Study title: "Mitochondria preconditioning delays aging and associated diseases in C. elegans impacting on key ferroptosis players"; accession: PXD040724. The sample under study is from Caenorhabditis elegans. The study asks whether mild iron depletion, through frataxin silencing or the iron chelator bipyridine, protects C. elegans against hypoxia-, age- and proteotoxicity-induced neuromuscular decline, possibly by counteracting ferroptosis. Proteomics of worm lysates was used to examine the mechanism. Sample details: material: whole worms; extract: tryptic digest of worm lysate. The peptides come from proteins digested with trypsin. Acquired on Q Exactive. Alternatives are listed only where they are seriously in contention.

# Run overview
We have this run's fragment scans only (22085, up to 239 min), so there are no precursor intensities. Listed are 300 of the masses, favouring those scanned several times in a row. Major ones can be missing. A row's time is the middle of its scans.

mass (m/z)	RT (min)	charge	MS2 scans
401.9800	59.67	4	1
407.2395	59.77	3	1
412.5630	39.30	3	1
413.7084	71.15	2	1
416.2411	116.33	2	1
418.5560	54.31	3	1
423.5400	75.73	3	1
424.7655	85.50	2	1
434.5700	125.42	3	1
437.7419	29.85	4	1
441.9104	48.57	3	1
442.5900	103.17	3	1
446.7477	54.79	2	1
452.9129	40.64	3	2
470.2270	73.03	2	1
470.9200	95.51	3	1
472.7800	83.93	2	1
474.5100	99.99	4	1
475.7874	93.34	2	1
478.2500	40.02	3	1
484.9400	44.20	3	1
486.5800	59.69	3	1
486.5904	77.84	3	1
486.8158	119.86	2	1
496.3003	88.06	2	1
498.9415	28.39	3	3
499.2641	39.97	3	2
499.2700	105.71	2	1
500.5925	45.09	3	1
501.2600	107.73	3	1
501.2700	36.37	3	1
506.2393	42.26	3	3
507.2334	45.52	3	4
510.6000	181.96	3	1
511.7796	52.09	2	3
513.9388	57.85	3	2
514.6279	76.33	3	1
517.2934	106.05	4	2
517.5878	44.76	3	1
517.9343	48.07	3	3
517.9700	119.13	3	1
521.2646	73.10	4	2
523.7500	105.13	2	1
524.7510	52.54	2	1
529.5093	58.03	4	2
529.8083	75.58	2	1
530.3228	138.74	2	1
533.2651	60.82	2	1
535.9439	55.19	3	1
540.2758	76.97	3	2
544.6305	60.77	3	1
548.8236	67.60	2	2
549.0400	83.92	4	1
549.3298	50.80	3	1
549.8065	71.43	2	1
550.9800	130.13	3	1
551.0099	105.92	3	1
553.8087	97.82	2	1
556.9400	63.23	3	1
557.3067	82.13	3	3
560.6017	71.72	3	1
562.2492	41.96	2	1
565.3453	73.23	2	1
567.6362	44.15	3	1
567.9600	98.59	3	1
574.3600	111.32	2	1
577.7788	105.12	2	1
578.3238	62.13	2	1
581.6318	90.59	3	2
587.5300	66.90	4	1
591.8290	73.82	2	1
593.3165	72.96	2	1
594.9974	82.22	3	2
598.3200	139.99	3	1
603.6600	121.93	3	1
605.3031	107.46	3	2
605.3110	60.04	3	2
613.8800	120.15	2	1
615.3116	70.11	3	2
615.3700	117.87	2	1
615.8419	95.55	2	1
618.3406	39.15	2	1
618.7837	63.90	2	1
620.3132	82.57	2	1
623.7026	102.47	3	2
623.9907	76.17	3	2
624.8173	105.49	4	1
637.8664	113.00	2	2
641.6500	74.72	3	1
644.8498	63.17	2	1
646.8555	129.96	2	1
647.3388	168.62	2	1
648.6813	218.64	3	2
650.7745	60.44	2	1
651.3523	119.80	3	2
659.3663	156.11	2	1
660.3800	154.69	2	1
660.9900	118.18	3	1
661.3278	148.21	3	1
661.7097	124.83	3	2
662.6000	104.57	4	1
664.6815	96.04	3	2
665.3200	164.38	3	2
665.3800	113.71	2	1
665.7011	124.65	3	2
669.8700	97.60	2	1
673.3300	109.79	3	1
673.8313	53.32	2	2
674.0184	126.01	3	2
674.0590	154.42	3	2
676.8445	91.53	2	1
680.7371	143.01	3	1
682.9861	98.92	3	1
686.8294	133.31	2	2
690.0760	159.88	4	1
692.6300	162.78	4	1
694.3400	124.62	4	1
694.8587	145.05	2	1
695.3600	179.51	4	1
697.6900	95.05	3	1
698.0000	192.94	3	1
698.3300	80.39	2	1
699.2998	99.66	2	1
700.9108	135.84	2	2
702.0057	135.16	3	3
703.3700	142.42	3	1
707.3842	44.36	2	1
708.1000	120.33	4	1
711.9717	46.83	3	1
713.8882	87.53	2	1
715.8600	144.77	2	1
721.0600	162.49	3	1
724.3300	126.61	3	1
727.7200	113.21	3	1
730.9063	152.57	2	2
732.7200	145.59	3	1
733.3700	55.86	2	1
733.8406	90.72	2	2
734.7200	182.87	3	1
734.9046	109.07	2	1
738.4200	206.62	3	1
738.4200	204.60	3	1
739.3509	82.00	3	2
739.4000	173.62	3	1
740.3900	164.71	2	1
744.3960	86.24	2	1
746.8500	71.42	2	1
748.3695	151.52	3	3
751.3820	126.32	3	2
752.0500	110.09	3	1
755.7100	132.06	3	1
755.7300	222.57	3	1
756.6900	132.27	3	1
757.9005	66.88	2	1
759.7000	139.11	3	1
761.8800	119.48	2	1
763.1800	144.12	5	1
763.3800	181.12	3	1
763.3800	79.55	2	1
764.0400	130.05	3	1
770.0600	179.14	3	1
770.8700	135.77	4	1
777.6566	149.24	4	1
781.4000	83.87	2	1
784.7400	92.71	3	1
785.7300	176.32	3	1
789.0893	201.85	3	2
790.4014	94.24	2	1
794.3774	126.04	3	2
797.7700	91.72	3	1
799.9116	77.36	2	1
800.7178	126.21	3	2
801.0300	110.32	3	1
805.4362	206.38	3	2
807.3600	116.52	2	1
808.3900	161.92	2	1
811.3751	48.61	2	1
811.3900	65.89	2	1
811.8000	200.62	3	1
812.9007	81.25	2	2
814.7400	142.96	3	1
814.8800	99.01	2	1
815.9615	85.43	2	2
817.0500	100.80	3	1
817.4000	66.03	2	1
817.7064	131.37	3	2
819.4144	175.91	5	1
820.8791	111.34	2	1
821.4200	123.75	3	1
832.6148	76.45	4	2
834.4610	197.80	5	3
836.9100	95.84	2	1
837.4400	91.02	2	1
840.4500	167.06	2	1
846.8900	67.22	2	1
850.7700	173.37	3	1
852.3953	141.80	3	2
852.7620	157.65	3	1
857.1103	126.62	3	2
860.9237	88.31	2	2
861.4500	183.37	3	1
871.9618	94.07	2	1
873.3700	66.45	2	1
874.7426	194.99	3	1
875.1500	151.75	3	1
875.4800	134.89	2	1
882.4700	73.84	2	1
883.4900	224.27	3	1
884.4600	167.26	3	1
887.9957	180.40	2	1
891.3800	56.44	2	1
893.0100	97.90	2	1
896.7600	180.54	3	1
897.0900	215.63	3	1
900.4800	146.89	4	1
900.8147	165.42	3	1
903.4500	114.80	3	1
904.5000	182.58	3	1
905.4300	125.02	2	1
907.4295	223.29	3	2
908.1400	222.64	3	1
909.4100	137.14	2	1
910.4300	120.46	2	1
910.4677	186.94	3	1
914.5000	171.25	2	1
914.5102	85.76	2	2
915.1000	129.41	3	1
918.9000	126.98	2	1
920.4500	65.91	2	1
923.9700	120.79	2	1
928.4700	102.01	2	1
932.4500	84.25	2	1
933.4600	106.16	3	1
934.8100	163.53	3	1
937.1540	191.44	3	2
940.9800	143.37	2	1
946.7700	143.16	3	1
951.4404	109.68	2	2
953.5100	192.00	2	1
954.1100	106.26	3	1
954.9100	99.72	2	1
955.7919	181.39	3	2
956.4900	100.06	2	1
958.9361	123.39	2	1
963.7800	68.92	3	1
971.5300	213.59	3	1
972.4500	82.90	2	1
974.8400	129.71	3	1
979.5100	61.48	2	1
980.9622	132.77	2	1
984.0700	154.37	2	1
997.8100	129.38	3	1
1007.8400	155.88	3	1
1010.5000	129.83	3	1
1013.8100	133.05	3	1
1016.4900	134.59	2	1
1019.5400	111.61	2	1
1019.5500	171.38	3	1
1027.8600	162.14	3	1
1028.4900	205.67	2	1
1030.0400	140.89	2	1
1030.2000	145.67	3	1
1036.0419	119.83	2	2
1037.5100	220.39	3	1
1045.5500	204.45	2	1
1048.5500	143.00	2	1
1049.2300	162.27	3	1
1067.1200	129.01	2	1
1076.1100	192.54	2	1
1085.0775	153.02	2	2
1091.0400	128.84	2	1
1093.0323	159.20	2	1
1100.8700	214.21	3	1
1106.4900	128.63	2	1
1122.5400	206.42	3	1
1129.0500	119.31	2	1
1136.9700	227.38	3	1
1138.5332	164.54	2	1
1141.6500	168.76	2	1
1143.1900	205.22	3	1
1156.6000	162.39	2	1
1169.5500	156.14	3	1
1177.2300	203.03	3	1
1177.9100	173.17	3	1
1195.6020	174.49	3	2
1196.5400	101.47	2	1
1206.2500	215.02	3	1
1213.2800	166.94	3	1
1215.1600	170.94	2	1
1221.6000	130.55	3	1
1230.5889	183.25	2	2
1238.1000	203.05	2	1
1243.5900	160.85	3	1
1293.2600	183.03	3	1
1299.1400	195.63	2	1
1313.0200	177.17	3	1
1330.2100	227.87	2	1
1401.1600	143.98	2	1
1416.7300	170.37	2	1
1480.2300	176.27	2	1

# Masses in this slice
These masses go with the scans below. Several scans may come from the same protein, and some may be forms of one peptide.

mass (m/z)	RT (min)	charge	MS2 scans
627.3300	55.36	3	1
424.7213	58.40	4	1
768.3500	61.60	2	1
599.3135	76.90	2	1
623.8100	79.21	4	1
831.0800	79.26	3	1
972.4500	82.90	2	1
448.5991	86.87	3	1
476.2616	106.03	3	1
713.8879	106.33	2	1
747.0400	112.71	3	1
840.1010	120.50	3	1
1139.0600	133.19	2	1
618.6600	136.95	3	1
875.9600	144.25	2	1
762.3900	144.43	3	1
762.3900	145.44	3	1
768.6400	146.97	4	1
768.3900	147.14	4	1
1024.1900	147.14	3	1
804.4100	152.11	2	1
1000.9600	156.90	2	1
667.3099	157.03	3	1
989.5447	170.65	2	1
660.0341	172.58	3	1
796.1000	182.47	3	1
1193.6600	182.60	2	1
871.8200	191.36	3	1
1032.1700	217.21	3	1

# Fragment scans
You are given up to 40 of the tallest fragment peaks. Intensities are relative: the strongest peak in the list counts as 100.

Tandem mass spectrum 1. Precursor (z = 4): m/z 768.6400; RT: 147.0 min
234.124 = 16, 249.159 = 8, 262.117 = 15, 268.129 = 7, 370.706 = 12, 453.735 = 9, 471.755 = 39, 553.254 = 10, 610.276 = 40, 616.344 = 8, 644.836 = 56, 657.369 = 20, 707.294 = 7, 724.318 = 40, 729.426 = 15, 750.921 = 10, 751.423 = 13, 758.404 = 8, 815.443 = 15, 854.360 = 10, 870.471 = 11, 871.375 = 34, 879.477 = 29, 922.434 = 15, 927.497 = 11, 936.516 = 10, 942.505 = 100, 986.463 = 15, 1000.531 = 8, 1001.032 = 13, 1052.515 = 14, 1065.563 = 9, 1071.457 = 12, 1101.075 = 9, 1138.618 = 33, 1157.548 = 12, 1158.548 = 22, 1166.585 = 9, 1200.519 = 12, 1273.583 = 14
Matched peaks:
mz,ion
553.254,y4
610.276,y5 +G
724.318,y6 +N
871.375,y7 +F
1071.457,y9 +EA
1200.519,y10 +E
616.344,b5
729.426,b6 +I
750.921,b13++
815.443,b14++ +Q[Deamidated]
936.516,b16++ +EI
1001.032,b17++ +E
1065.563,b18++ +E
1101.075,b19++ +A
707.294,y6-NH3
854.360,y7-NH3
927.497,b16-H2O++
751.423,b13++ 13C
Putative peptide: KPNYLIVDKQTTVQ[Deamidated]EIEEAFNGFC[Carbamidomethyl]AR
Match confidence: 0.40
Other contenders: KPNYLIVDKQTTVQEIEEAFNGFC[Carbamidomethyl]AR picked at isotope +1 0.25; KPNYLIVDKQ[Deamidated]TTVQEIEEAFNGFC[Carbamidomethyl]AR 0.25
Deamidation and a 13C precursor both add about 1 Da.

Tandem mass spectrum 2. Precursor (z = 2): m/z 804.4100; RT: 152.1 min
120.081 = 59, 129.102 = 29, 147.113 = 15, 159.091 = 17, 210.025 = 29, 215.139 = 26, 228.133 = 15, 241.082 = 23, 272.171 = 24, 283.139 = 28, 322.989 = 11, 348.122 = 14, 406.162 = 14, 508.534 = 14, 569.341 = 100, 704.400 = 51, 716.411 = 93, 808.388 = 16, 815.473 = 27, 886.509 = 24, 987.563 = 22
Matched peaks:
mz,ion
272.171,y2 +PR
569.341,y5 +PSL
716.411,y6 +F
815.473,y7 +V
886.509,y8 +A
987.563,y9 +T
406.162,b3 +[Acetyl]-SEF
241.082,b2-H2O
120.081,immonium F
Putative peptide: [Acetyl]-SEFSQTAVFPSLPR
Match confidence: 0.99

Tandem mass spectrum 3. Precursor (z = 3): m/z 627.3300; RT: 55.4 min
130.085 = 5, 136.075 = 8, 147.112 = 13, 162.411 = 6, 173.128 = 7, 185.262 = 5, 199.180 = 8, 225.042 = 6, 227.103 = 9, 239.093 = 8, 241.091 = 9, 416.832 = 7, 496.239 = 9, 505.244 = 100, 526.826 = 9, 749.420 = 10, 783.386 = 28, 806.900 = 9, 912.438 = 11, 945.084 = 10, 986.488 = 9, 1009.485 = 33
Matched peaks:
mz,ion
147.112,y1 +K
912.438,y8
1009.485,y9 +P
505.244,y9++
130.085,y1-NH3
496.239,y9-H2O++
Putative peptide: AKTIVWNGPAGVFEFDK picked at isotope +1
Match confidence: 0.45
Other contenders: AKTIVWN[Deamidated]GPAGVFEFDK 0.15; none of these 0.40
Deamidation and a 13C precursor both add about 1 Da.

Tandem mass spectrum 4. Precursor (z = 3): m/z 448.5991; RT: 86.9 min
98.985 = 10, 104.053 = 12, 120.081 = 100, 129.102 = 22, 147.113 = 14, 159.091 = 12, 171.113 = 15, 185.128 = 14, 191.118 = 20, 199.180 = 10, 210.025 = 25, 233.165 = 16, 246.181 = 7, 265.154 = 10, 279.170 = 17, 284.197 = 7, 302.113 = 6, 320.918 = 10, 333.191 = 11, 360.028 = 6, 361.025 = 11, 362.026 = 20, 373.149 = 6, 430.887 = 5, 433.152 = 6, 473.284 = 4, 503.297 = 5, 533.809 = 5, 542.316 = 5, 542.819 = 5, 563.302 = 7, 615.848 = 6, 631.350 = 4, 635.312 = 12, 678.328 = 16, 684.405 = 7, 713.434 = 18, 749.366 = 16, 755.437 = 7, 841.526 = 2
Matched peaks:
mz,ion
147.113,y1 +K
333.191,y2 +W
503.297,y4 +GI
713.434,y6 +PL
841.526,y7 +K
542.316,y9++ +NQ
615.848,y10++ +F
631.350,b5
129.102,y1-H2O
533.809,y9-NH3++
233.165,a2
284.197,internal-LGI
120.081,immonium F
159.091,immonium W
542.819,y9++ 13C
Putative peptide: LFNQKPLGIWK
Match confidence: 0.99

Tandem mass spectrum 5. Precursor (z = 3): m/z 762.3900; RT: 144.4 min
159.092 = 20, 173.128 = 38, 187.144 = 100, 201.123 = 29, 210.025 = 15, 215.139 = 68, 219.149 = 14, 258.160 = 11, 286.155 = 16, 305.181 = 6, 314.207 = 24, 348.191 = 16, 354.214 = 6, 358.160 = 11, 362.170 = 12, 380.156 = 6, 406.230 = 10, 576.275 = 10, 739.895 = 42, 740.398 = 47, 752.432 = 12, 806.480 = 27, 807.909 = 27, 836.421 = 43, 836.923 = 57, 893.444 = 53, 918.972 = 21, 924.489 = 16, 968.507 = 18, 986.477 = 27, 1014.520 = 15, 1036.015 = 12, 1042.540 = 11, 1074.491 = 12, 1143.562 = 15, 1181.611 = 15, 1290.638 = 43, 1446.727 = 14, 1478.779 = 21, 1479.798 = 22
Matched peaks:
mz,ion
305.181,y3 +GTK
406.230,y4 +T
752.432,y7 +KFA
1014.520,y9 +FD
1143.562,y10 +E
1290.638,y11 +F
1446.727,y13 +GV
807.909,y15++ +PA
836.421,y16++ +G
893.444,y17++ +N
986.477,y18++ +W
1036.015,y19++ +V
215.139,b2 +TI
314.207,b3 +V
187.144,a2
258.160,internal-VW-CO
286.155,internal-VW
159.092,immonium W
836.923,y16++ 13C
Putative peptide: TIVWNGPAGVFEFDKFATGTK
Match confidence: 0.99

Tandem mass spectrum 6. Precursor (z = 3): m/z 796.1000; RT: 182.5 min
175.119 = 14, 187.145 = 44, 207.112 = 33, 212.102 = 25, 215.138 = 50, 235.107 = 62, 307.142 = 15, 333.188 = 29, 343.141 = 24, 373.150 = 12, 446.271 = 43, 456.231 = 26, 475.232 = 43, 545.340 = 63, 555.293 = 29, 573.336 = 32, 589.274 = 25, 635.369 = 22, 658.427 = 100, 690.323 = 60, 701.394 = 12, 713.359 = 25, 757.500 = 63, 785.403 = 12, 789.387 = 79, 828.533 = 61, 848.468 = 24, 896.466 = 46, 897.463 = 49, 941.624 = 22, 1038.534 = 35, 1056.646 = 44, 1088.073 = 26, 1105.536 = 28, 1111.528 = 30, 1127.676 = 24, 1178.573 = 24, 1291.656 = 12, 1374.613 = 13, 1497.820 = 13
Matched peaks:
mz,ion
175.119,y1 +R
333.188,y3 +SA
446.271,y4 +I
545.340,y5 +V
658.427,y6 +L
757.500,y7 +V
828.533,y8 +A
941.624,y9 +L
1056.646,y10 +D
1127.676,y11 +A
1497.820,y15
235.107,b2 +SF
789.387,b7
207.112,a2
212.102,internal-PN
343.141,internal-PNM
456.231,internal-PNMI
555.293,internal-PNMIV
Putative peptide: SFVPNMIVGANQADLAVLVISAR picked at isotope +1
Match confidence: 0.55
Other contenders: SFVPNMIVGAN[Deamidated]QADLAVLVISAR 0.30; SFVPNMIVGANQ[Deamidated]ADLAVLVISAR 0.05; SFVPN[Deamidated]MIVGANQADLAVLVISAR 0.05
Deamidation and a 13C precursor both add about 1 Da.

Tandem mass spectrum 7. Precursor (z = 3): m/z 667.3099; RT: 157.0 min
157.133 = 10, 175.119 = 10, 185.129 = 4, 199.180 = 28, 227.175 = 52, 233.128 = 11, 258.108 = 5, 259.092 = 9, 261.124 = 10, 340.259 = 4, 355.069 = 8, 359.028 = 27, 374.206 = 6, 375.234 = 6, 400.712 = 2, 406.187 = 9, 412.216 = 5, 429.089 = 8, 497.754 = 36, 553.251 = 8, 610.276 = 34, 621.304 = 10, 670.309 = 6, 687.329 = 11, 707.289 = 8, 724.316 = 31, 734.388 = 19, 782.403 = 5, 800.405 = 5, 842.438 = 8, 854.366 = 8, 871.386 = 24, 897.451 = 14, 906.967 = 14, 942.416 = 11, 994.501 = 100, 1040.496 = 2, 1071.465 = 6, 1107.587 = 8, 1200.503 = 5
Matched peaks:
mz,ion
175.119,y1 +R
406.187,y3 +C[Carbamidomethyl]A
553.251,y4 +F
610.276,y5 +G
724.316,y6 +N
871.386,y7 +F
942.416,y8 +A
1071.465,y9 +E
1200.503,y10 +E
687.329,b6
800.405,b7 +I
707.289,y6-NH3
854.366,y7-NH3
412.216,b4-H2O
670.309,b6-NH3
782.403,b7-H2O
1040.496,b9-H2O
Putative peptide: QTTVQEIEEAFNGFC[Carbamidomethyl]AR
Match confidence: 0.99

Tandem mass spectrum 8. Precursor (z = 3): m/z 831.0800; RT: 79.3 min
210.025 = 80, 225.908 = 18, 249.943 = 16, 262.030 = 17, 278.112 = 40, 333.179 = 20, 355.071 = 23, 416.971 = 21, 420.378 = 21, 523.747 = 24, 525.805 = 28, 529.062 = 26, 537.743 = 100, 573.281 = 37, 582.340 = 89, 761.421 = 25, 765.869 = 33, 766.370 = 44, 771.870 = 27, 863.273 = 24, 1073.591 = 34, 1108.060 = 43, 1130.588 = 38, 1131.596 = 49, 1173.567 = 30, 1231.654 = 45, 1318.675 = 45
Matched peaks:
mz,ion
333.179,y3 +EGK
1073.591,y11
1130.588,y12 +G
1231.654,y13 +T
1318.675,y14 +S
278.112,b2 +YN
537.743,b9++
1173.567,b10 +V
1131.596,y12 13C
Putative peptide: YNTEDKVSHVSTGGGASLELLEGK
Match confidence: 0.90

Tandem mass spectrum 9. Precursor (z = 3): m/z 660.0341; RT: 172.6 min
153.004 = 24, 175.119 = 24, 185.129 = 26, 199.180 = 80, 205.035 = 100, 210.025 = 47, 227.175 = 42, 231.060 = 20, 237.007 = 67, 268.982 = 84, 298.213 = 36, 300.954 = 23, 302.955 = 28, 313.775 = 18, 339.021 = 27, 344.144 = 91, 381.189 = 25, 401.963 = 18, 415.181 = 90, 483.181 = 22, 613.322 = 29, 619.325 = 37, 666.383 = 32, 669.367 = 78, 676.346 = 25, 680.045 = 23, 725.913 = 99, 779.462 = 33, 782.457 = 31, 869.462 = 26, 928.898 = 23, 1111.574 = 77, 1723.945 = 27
Matched peaks:
mz,ion
175.119,y1 +R
619.325,y5
869.462,y7 +HI
1111.574,y9 +NQ
669.367,y11++ +LI
725.913,y12++ +I
782.457,y13++ +I
231.060,b2 +DD
344.144,b3 +I
415.181,b4 +A
185.129,internal-IA
199.180,internal-II-CO
227.175,internal-II
298.213,internal-IAI
Putative peptide: DDIAIILINQHIAEMIR
Match confidence: 0.99

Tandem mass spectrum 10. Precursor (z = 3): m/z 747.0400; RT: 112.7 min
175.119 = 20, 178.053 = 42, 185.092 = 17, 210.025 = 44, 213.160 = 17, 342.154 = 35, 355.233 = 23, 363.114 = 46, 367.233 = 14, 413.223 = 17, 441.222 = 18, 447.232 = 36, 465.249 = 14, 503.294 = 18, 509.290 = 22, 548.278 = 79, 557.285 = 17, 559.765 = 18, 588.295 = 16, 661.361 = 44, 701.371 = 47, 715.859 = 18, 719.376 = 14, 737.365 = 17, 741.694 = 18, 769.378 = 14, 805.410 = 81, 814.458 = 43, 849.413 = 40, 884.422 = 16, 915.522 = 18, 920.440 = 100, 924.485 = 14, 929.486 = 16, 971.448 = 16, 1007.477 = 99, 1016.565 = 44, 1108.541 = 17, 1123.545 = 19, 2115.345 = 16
Matched peaks:
mz,ion
175.119,y1 +R
447.232,y4 +GQS
548.278,y5 +T
661.361,y6 +L
805.410,y8 +GS
920.440,y9 +N[Deamidated]
1007.477,y10 +S
1108.541,y11 +T
342.154,b3 +FGH
441.222,b4 +V
588.295,b5 +F
701.371,b6 +L
814.458,b7 +L
929.486,b8 +D
465.249,b8++
557.285,b10-H2O++
737.365,b14-H2O++
Putative peptide: FGHVFLLDTTTSN[Deamidated]GSLTGQSR
Match confidence: 0.99

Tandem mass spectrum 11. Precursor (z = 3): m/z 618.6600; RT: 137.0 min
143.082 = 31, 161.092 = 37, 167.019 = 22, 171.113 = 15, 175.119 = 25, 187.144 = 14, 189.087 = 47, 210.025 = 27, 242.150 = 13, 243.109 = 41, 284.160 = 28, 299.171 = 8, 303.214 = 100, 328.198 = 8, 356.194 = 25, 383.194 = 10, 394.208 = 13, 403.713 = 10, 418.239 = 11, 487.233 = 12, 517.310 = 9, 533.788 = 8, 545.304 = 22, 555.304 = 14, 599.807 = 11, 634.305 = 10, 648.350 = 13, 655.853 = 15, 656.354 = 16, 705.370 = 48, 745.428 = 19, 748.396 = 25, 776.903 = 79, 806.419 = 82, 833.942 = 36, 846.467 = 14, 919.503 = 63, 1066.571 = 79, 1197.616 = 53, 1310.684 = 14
Matched peaks:
mz,ion
175.119,y1 +R
303.214,y2 +K
418.239,y3 +D
517.310,y4 +V
648.350,y5 +M
705.370,y6 +G
806.419,y7 +T
403.713,y7++
919.503,y8 +L
1066.571,y9 +F
533.788,y9++
1197.616,y10 +M
1310.684,y11 +L
655.853,y11++
748.396,y13++ +GQ
776.903,y14++ +G
189.087,b2 +ST
284.160,b3-H2O
161.092,a2
171.113,internal-IG
242.150,internal-QL
243.109,internal-GGQ
299.171,internal-GQL
356.194,internal-IGGQ
656.354,y11++ 13C
Putative peptide: STIGGQLMFLTGMVDKR
Match confidence: 0.99

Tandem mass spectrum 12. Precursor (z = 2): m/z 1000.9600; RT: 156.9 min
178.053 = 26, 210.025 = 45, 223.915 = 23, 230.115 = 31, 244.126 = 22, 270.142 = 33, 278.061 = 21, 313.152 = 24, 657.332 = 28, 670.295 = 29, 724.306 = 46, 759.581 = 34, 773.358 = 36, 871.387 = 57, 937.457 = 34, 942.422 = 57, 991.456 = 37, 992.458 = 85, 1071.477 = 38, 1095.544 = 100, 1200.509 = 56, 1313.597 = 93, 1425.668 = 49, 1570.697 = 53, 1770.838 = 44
Matched peaks:
mz,ion
724.306,y6
871.387,y7 +F
942.422,y8 +A
1071.477,y9 +E
1200.509,y10 +E
1313.597,y11 +I
1570.697,y13 +QE
1770.838,y15 +TV
230.115,b2 +QT
313.152,b3-H2O
670.295,b6-NH3
991.456,prec-H2O++
Putative peptide: QTTVQEIEEAFNGFC[Carbamidomethyl]AR picked at isotope +1
Match confidence: 0.99

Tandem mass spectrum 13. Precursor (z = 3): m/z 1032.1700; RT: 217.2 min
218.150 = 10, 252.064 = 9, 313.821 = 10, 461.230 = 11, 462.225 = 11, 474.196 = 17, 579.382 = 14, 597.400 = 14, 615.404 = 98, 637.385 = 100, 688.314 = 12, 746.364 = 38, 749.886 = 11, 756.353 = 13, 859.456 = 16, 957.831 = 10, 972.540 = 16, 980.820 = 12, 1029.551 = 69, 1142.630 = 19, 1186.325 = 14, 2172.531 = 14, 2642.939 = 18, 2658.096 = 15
Matched peaks:
mz,ion
218.150,y2 +AK
461.230,y5 +AGD
746.364,y8 +ADV
859.456,y9 +L
972.540,y10 +L
1029.551,y11 +G
1142.630,y12 +I
474.196,b5-H2O
Putative peptide: ASFDAAAASASSEMLDDQALIGLLADVAGDAK
Match confidence: 0.60
Other contenders: none of these 0.40

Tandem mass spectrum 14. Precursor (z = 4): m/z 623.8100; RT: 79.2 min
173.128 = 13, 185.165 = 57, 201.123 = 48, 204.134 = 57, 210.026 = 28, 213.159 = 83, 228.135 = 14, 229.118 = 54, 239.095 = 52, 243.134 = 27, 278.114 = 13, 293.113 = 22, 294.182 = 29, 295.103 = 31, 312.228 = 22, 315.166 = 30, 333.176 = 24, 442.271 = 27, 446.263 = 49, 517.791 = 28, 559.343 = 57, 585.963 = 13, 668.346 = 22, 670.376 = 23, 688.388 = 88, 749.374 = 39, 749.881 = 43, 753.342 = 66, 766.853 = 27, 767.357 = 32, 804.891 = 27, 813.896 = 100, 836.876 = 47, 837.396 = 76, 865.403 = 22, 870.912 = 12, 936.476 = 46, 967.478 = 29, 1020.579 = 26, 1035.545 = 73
Matched peaks:
mz,ion
204.134,y2 +GK
333.176,y3 +E
446.263,y4 +L
559.343,y5 +L
688.388,y6 +E
278.114,b2 +YN
766.853,b15++
315.166,y3-H2O
670.376,y6-H2O
836.876,b17-H2O++
767.357,b15++ 13C
Putative peptide: YNTEDKVSHVSTGGGASLELLEGK picked at isotope +1
Match confidence: 0.85
Other contenders: none of these 0.15

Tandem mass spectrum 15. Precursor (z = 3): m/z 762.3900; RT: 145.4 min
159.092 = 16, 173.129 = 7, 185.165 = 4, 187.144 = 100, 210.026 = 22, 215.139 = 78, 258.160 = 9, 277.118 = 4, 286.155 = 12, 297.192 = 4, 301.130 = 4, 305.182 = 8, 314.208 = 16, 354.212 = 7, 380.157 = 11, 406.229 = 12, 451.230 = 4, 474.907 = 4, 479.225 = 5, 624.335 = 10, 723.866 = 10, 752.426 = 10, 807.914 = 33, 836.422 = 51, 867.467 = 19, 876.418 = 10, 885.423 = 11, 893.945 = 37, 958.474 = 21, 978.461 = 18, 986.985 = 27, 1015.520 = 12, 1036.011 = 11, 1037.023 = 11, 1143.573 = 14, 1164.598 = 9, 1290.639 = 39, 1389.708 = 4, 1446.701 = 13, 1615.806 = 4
Same precursor as scan 5. Shared peaks include that scan's y3, y4, y7, y10, y11, y15++, y16++ and y19++.
Matched peaks:
mz,ion
305.182,y3 +GTK
406.229,y4 +T
624.335,y6 +FA
752.426,y7 +K
867.467,y8 +D
1143.573,y10 +EF
1290.639,y11 +F
1389.708,y12 +V
723.866,y13++ +G
807.914,y15++ +PA
836.422,y16++ +G
1036.011,y19++ +VWN
215.139,b2 +TI
314.208,b3 +V
187.144,a2
258.160,internal-VW-CO
277.118,internal-FE
286.155,internal-VW
301.130,internal-WN
159.092,immonium W
Putative peptide: TIVWNGPAGVFEFDKFATGTK
Match confidence: 0.99

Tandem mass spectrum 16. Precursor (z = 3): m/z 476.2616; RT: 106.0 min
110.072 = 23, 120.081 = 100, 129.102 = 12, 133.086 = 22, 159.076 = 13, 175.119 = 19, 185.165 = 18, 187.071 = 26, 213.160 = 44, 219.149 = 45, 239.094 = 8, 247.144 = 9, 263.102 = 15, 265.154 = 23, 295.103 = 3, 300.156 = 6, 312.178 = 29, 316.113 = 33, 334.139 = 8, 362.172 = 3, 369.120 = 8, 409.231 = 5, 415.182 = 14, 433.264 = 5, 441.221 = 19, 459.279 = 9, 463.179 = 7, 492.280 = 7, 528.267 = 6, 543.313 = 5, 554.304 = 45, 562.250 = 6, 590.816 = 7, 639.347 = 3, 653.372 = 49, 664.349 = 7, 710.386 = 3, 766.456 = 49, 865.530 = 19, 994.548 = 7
Matched peaks:
mz,ion
175.119,y1 +R
312.178,y2 +H
441.221,y3 +E
554.304,y4 +L
653.372,y5 +V
766.456,y6 +L
865.530,y7 +V
433.264,y7++
590.816,y10++ +DAE
664.349,y11++ +F
247.144,b2 +VF
362.172,b3 +D
562.250,b5 +AE
219.149,a2
159.076,internal-DA-CO
185.165,internal-VL-CO
187.071,internal-DA
213.160,internal-VL
263.102,internal-FD
300.156,internal-AEV
316.113,internal-DAE
334.139,internal-FDA
415.182,internal-DAEV
463.179,internal-FDAE
110.072,immonium H
120.081,immonium F
Putative peptide: VFDAEVLVLEHR
Match confidence: 0.99

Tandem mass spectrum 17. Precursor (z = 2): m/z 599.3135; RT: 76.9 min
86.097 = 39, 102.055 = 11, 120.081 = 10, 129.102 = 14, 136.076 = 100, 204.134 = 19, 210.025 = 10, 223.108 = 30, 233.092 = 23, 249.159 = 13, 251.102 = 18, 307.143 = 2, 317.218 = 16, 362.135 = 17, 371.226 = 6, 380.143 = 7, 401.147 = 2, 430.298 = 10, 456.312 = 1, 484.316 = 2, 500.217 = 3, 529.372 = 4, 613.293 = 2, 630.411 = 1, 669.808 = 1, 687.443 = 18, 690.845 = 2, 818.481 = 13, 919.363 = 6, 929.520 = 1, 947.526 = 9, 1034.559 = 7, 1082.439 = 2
Matched peaks:
mz,ion
204.134,y2 +GK
317.218,y3 +I
430.298,y4 +I
529.372,y5 +V
630.411,y6 +T
687.443,y7 +G
818.481,y8 +M
947.526,y9 +E
1034.559,y10 +S
251.102,b2 +YS
380.143,b3 +E
129.102,y1-H2O
929.520,y9-H2O
233.092,b2-H2O
362.135,b3-H2O
223.108,a2
371.226,internal-GTVI
86.097,immonium L/I
102.055,immonium E
136.076,immonium Y
Putative peptide: YSEMGTVIIGK
Match confidence: 0.99

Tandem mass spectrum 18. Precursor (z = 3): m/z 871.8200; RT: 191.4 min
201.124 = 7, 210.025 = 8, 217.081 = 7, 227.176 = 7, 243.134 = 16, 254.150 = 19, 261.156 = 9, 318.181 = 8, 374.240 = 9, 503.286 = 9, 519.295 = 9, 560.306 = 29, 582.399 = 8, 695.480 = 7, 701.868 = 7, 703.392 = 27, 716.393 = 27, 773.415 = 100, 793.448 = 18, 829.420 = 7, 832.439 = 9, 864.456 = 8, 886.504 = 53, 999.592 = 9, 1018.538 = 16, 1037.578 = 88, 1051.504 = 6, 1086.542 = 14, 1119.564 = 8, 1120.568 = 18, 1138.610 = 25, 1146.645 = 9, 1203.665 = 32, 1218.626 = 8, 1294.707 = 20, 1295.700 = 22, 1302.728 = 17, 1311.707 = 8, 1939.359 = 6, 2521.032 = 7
Matched peaks:
mz,ion
261.156,y2 +NK
374.240,y3 +L
503.286,y4 +E
560.306,y5 +G
716.393,y7 +GV
773.415,y8 +G
886.504,y9 +L
999.592,y10 +L
1146.645,y11 +F
1203.665,y12 +G
1302.728,y13 +V
582.399,b6
695.480,b7 +I
1311.707,b13
1294.707,b13-NH3
201.124,internal-TV
217.081,internal-DT
227.176,internal-IL
243.134,internal-EL
318.181,internal-GFL
1295.700,b13-NH3 13C
Putative peptide: GKILAVIGDEDTVVGFLLGGVGELNK
Match confidence: 0.99

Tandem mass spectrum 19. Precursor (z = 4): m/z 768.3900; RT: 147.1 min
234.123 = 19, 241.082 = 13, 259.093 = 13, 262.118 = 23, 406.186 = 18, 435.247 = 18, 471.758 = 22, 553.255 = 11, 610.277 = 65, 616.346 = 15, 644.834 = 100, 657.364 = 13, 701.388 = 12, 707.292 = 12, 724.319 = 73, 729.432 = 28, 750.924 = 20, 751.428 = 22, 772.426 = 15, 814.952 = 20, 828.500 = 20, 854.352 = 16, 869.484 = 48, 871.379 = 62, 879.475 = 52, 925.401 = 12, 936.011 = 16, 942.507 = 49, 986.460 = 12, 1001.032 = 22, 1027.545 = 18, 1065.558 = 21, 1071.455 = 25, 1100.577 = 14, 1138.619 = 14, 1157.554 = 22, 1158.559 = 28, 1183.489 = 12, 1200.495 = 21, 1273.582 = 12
Compared with scan 7, this peptide measures about 1070.62 Da heavier. Recurring here: scan 7's y3, y4, y5, y6, y7, y9 and y10.
Matched peaks:
mz,ion
406.186,y3 +C[Carbamidomethyl]AR
553.255,y4 +F
610.277,y5 +G
724.319,y6 +N
871.379,y7 +F
1071.455,y9 +EA
1200.495,y10 +E
616.346,b5
729.432,b6 +I
828.500,b7 +V
701.388,b12++
750.924,b13++ +V
814.952,b14++ +Q
879.475,b15++ +E
936.011,b16++ +I
1100.577,b19++ +EEA
707.292,y6-NH3
854.352,y7-NH3
925.401,y8-NH3
1183.489,y10-NH3
234.123,internal-FN-CO
241.082,internal-EE-H2O
259.093,internal-EE
262.118,internal-FN
751.428,b13++ 13C
Putative peptide: KPNYLIVDKQTTVQEIEEAFNGFC[Carbamidomethyl]AR
Match confidence: 0.99

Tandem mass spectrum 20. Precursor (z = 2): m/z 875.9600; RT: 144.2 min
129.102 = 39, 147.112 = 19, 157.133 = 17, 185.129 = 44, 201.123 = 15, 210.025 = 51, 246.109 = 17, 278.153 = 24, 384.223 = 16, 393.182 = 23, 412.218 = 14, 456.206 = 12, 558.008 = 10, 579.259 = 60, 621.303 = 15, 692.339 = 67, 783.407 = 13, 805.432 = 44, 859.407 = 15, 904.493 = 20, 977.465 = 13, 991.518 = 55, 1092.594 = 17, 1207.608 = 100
Matched peaks:
mz,ion
147.112,y1 +K
278.153,y2 +M
393.182,y3 +D
579.259,y4 +W
692.339,y5 +I
805.432,y6 +I
904.493,y7 +V
991.518,y8 +S
1092.594,y9 +T
1207.608,y10 +D
783.407,y14++
185.129,b2 +LA
129.102,y1-H2O
412.218,b5-H2O
157.133,a2
201.123,internal-SI
246.109,internal-TGS
Putative peptide: LATGSIDTSVIIWDMK picked at isotope +1
Match confidence: 0.99

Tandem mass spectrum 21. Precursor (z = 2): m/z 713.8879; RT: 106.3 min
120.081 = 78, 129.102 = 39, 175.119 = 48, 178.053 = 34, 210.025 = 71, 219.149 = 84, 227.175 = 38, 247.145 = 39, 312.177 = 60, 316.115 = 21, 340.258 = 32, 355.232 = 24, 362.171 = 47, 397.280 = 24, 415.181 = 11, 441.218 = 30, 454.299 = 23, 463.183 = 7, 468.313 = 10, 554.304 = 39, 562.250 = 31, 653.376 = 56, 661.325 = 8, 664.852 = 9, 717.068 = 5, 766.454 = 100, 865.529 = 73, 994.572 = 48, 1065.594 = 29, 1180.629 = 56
The same neutral mass as scan 16, at another charge and at about the same time. Recurring here: scan 16's b5, y1, y2, y3, y4, y5, y6 and y7.
Matched peaks:
mz,ion
175.119,y1 +R
312.177,y2 +H
441.218,y3 +E
554.304,y4 +L
653.376,y5 +V
766.454,y6 +L
865.529,y7 +V
994.572,y8 +E
1065.594,y9 +A
1180.629,y10 +D
247.145,b2 +VF
362.171,b3 +D
562.250,b5 +AE
661.325,b6 +V
219.149,a2
316.115,internal-DAE
415.181,internal-DAEV
463.183,internal-FDAE
120.081,immonium F
Putative peptide: VFDAEVLVLEHR
Match confidence: 0.99

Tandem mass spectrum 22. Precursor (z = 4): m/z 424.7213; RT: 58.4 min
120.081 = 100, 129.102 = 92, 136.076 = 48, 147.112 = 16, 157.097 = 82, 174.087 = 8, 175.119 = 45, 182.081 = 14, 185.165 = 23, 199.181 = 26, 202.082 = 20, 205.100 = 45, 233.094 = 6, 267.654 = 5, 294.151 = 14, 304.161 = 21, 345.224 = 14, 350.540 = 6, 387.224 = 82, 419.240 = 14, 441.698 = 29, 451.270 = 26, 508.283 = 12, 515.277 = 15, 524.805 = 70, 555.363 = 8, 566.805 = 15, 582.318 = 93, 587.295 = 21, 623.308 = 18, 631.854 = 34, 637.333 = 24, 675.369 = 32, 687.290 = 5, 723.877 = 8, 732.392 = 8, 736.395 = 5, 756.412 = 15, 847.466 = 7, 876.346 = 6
Matched peaks:
mz,ion
175.119,y1 +R
419.240,y3 +PF
387.224,y6++ +PTR
451.270,y7++ +K
524.805,y8++ +F
582.318,y9++ +D
631.854,y10++ +V
675.369,y11++ +S
732.392,y12++ +N
233.094,b2 +TM
756.412,y6-NH3
723.877,y12-NH3++
205.100,a2
174.087,internal-NS-CO
202.082,internal-NS
120.081,immonium F
Putative peptide: TMNSVDFKPTRPFR
Match confidence: 0.99

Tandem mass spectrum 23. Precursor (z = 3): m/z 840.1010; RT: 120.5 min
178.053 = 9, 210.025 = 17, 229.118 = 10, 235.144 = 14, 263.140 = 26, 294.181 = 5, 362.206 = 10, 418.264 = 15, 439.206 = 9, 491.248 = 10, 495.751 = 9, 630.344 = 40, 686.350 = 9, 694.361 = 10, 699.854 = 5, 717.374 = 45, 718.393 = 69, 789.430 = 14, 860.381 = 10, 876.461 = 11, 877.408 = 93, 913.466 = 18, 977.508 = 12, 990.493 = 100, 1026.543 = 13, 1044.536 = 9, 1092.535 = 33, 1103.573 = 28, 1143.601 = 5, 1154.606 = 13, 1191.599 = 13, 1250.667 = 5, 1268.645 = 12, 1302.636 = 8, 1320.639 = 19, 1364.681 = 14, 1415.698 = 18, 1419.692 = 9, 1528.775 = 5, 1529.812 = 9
Matched peaks:
mz,ion
418.264,y4
630.344,y6 +PD
717.374,y7 +S
877.408,y8 +C[Carbamidomethyl]
439.206,y8++
990.493,y9 +I
495.751,y9++
1103.573,y10 +I
1364.681,y13 +GGF
913.466,b8
1026.543,b9 +L
1154.606,b10 +Q
1268.645,b12 +GG
1415.698,b13 +F
1528.775,b14 +I
860.381,y8-NH3
699.854,b13-NH3++
Putative peptide: LKGIEENELQGGFIIC[Carbamidomethyl]SPDSLAK
Match confidence: 0.90

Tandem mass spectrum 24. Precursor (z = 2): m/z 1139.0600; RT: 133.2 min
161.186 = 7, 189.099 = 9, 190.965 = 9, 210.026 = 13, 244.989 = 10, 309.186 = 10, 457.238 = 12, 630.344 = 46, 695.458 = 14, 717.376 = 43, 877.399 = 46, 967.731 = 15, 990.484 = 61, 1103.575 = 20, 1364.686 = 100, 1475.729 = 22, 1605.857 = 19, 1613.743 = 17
Relative to scan 23, the neutral mass is about 241.18 Da lighter. Shared peaks include that scan's y6, y7, y8, y9, y10 and y13.
Matched peaks:
mz,ion
630.344,y6
717.376,y7 +S
877.399,y8 +C[Carbamidomethyl]
990.484,y9 +I
1103.575,y10 +I
1364.686,y13 +GGF
1475.729,y14-NH3
Putative peptide: GIEENELQGGFIIC[Carbamidomethyl]SPDSLAK
Match confidence: 0.90

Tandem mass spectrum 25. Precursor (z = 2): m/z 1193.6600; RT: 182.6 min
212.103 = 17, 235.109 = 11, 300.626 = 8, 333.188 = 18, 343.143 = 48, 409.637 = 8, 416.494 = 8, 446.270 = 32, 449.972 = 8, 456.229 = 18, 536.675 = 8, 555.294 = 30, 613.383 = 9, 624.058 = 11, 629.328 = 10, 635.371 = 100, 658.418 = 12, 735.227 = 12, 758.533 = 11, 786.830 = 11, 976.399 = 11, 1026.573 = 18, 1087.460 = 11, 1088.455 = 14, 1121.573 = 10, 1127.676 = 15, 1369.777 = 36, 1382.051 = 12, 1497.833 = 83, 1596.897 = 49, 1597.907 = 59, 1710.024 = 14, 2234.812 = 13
Matched peaks:
mz,ion
333.188,y3 +SAR
446.270,y4 +I
658.418,y6 +LV
1127.676,y11
1369.777,y13 +NQ
1497.833,y15 +GA
1596.897,y16 +V
1026.573,y20++
235.109,b2 +SF
343.143,internal-PNM
456.229,internal-PNMI
555.294,internal-PNMIV
1597.907,y16 13C
Putative peptide: SFVPNMIVGANQADLAVLVISAR picked at isotope +1
Match confidence: 0.90

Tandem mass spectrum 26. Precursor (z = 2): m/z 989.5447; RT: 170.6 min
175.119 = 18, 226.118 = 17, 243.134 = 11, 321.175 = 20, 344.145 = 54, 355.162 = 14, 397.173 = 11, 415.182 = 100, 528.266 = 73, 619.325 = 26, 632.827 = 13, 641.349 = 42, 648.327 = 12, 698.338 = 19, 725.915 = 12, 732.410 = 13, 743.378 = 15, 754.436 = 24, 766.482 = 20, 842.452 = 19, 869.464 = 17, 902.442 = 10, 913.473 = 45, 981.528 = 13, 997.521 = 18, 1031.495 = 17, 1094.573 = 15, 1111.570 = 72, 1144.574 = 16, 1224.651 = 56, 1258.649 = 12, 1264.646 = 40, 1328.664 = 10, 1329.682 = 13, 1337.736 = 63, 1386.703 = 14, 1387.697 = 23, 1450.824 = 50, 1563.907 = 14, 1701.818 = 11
Same neutral mass as scan 9, at another charge, but 2 min earlier. Shared peaks include scan 9's b3, b4, y1, y5, y7, y9 and y12++.
Matched peaks:
mz,ion
175.119,y1 +R
619.325,y5
732.410,y6 +I
869.464,y7 +H
997.521,y8 +Q
1111.570,y9 +N
1224.651,y10 +I
1337.736,y11 +L
1450.824,y12 +I
725.915,y12++
1563.907,y13 +I
344.145,b3 +DDI
415.182,b4 +A
528.266,b5 +I
641.349,b6 +I
754.436,b7 +L
397.173,b4-H2O
Putative peptide: DDIAIILINQHIAEMIR
Match confidence: 0.99

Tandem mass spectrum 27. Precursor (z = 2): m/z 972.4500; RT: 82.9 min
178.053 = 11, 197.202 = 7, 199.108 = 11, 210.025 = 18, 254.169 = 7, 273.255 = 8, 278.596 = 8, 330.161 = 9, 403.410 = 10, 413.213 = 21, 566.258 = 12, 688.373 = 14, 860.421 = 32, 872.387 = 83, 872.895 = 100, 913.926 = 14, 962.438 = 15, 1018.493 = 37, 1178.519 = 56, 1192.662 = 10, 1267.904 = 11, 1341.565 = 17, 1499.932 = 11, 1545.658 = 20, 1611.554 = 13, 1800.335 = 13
Matched peaks:
mz,ion
688.373,y6
860.421,y8 +GD
1018.493,y10 +AS
1178.519,y11 +C[Carbamidomethyl]
1341.565,y12 +Y
1545.658,y14 +GF
872.387,y16++ +PT
199.108,internal-PT
413.213,internal-QGNI
566.258,internal-PTGFY
872.895,y16++ 13C
Putative peptide: ISPTGFYC[Carbamidomethyl]ASGDTQGNIR
Match confidence: 0.90

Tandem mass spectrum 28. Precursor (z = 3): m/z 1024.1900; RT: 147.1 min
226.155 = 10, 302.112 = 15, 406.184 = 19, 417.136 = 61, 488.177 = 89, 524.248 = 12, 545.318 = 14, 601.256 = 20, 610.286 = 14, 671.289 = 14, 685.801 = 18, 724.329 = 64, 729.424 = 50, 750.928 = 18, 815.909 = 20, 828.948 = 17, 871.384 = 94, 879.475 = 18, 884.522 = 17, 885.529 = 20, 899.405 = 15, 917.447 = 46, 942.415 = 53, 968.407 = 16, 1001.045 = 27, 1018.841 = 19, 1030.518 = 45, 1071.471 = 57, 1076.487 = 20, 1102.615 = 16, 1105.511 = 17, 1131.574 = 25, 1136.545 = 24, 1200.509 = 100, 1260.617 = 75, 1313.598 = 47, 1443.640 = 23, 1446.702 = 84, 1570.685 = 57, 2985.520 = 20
Same neutral mass as scan 19, at another charge and at about the same time. Recurring here: that scan's b13++, b15++, y3, y5, y6, y7, y9 and y10.
Matched peaks:
mz,ion
406.184,y3 +C[Carbamidomethyl]AR
610.286,y5 +GF
724.329,y6 +N
871.384,y7 +F
942.415,y8 +A
1071.471,y9 +E
1200.509,y10 +E
1313.598,y11 +I
1570.685,y13 +QE
226.155,b2 +KP
729.424,b6
750.928,b13++
879.475,b15++ +QE
Putative peptide: KPNYLIVDKQTTVQEIEEAFNGFC[Carbamidomethyl]AR
Match confidence: 0.90

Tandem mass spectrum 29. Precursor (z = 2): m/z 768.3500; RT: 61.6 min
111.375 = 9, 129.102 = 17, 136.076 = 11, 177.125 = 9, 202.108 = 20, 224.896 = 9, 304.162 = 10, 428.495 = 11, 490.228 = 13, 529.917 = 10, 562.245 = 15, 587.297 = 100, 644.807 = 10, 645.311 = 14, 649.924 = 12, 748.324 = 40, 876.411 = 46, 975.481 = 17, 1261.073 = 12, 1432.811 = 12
Matched peaks:
mz,ion
304.162,y2 +ER
562.245,y4 +EE
748.324,y5 +W
876.411,y6 +K
975.481,y7 +V
587.297,y9++ +PT
644.807,y10++ +D
645.311,y10++ 13C
Putative peptide: MDDPTVKWEEER picked at isotope +1
Match confidence: 0.99

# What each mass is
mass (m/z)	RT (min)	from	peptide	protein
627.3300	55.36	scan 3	AKTIVWNGPAGVFEFDK picked at isotope +1 (only a guess)	pgk-1, if the peptide is right
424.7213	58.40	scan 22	TMNSVDFKPTRPFR	aipl-1
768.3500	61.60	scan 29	MDDPTVKWEEER picked at isotope +1	erfa-3
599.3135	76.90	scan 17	YSEMGTVIIGK	erfa-3
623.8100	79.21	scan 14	YNTEDKVSHVSTGGGASLELLEGK picked at isotope +1	pgk-1
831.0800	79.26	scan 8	YNTEDKVSHVSTGGGASLELLEGK	pgk-1
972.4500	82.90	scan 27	ISPTGFYC[Carbamidomethyl]ASGDTQGNIR	aipl-1
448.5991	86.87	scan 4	LFNQKPLGIWK	mrps-31
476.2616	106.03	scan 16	VFDAEVLVLEHR	erfa-3
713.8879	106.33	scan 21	VFDAEVLVLEHR	erfa-3
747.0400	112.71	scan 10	FGHVFLLDTTTSN[Deamidated]GSLTGQSR	aipl-1
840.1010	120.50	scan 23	LKGIEENELQGGFIIC[Carbamidomethyl]SPDSLAK	erfa-3
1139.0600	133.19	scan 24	GIEENELQGGFIIC[Carbamidomethyl]SPDSLAK	erfa-3
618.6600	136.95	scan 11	STIGGQLMFLTGMVDKR	erfa-3
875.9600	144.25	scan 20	LATGSIDTSVIIWDMK picked at isotope +1	aipl-1
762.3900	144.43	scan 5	TIVWNGPAGVFEFDKFATGTK	pgk-1
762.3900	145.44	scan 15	TIVWNGPAGVFEFDKFATGTK	pgk-1
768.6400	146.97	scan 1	KPNYLIVDKQTTVQ[Deamidated]EIEEAFNGFC[Carbamidomethyl]AR (uncertain)	vha-9
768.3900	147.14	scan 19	KPNYLIVDKQTTVQEIEEAFNGFC[Carbamidomethyl]AR	vha-9
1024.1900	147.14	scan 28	KPNYLIVDKQTTVQEIEEAFNGFC[Carbamidomethyl]AR	vha-9
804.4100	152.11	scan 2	[Acetyl]-SEFSQTAVFPSLPR	aipl-1
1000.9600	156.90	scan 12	QTTVQEIEEAFNGFC[Carbamidomethyl]AR picked at isotope +1	vha-9
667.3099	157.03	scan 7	QTTVQEIEEAFNGFC[Carbamidomethyl]AR	vha-9
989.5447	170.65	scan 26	DDIAIILINQHIAEMIR	vha-9
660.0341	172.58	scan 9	DDIAIILINQHIAEMIR	vha-9
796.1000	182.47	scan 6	SFVPNMIVGANQADLAVLVISAR picked at isotope +1 (uncertain)	erfa-3
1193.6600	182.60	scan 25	SFVPNMIVGANQADLAVLVISAR picked at isotope +1	erfa-3
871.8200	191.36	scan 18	GKILAVIGDEDTVVGFLLGGVGELNK	vha-9
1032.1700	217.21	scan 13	ASFDAAAASASSEMLDDQALIGLLADVAGDAK (uncertain)	mrps-31, if the peptide is right

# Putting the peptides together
- Scans 1, 7, 9, 12, 18, 19, 26 and 28: 4 peptides of Probable V-type proton ATPase subunit F (vha-9, Q23680). These scans cover residues 7-32 and 35-77 of its 121 residues.
- Scans 2, 10, 20, 22 and 27: 5 peptides of Anaphase-promoting complex subunit 4-like WD40 domain-containing protein (aipl-1, O17939). These scans cover residues 2-15, 67-84, 128-162 and 540-555 of its 600 residues.
- Scans 5, 8, 14 and 15: 2 peptides of Probable phosphoglycerate kinase (pgk-1, P91427). These scans cover residues 332-352 and 382-405 of its 417 residues. Scan 3 may belong here too.
- Scans 6, 11, 16, 17, 21, 23, 24, 25 and 29: 7 peptides of Tr-type G domain-containing protein (erfa-3, O45622). These scans cover residues 123-139, 199-221, 257-268, 348-358, 404-426 and 430-441 of its 532 residues.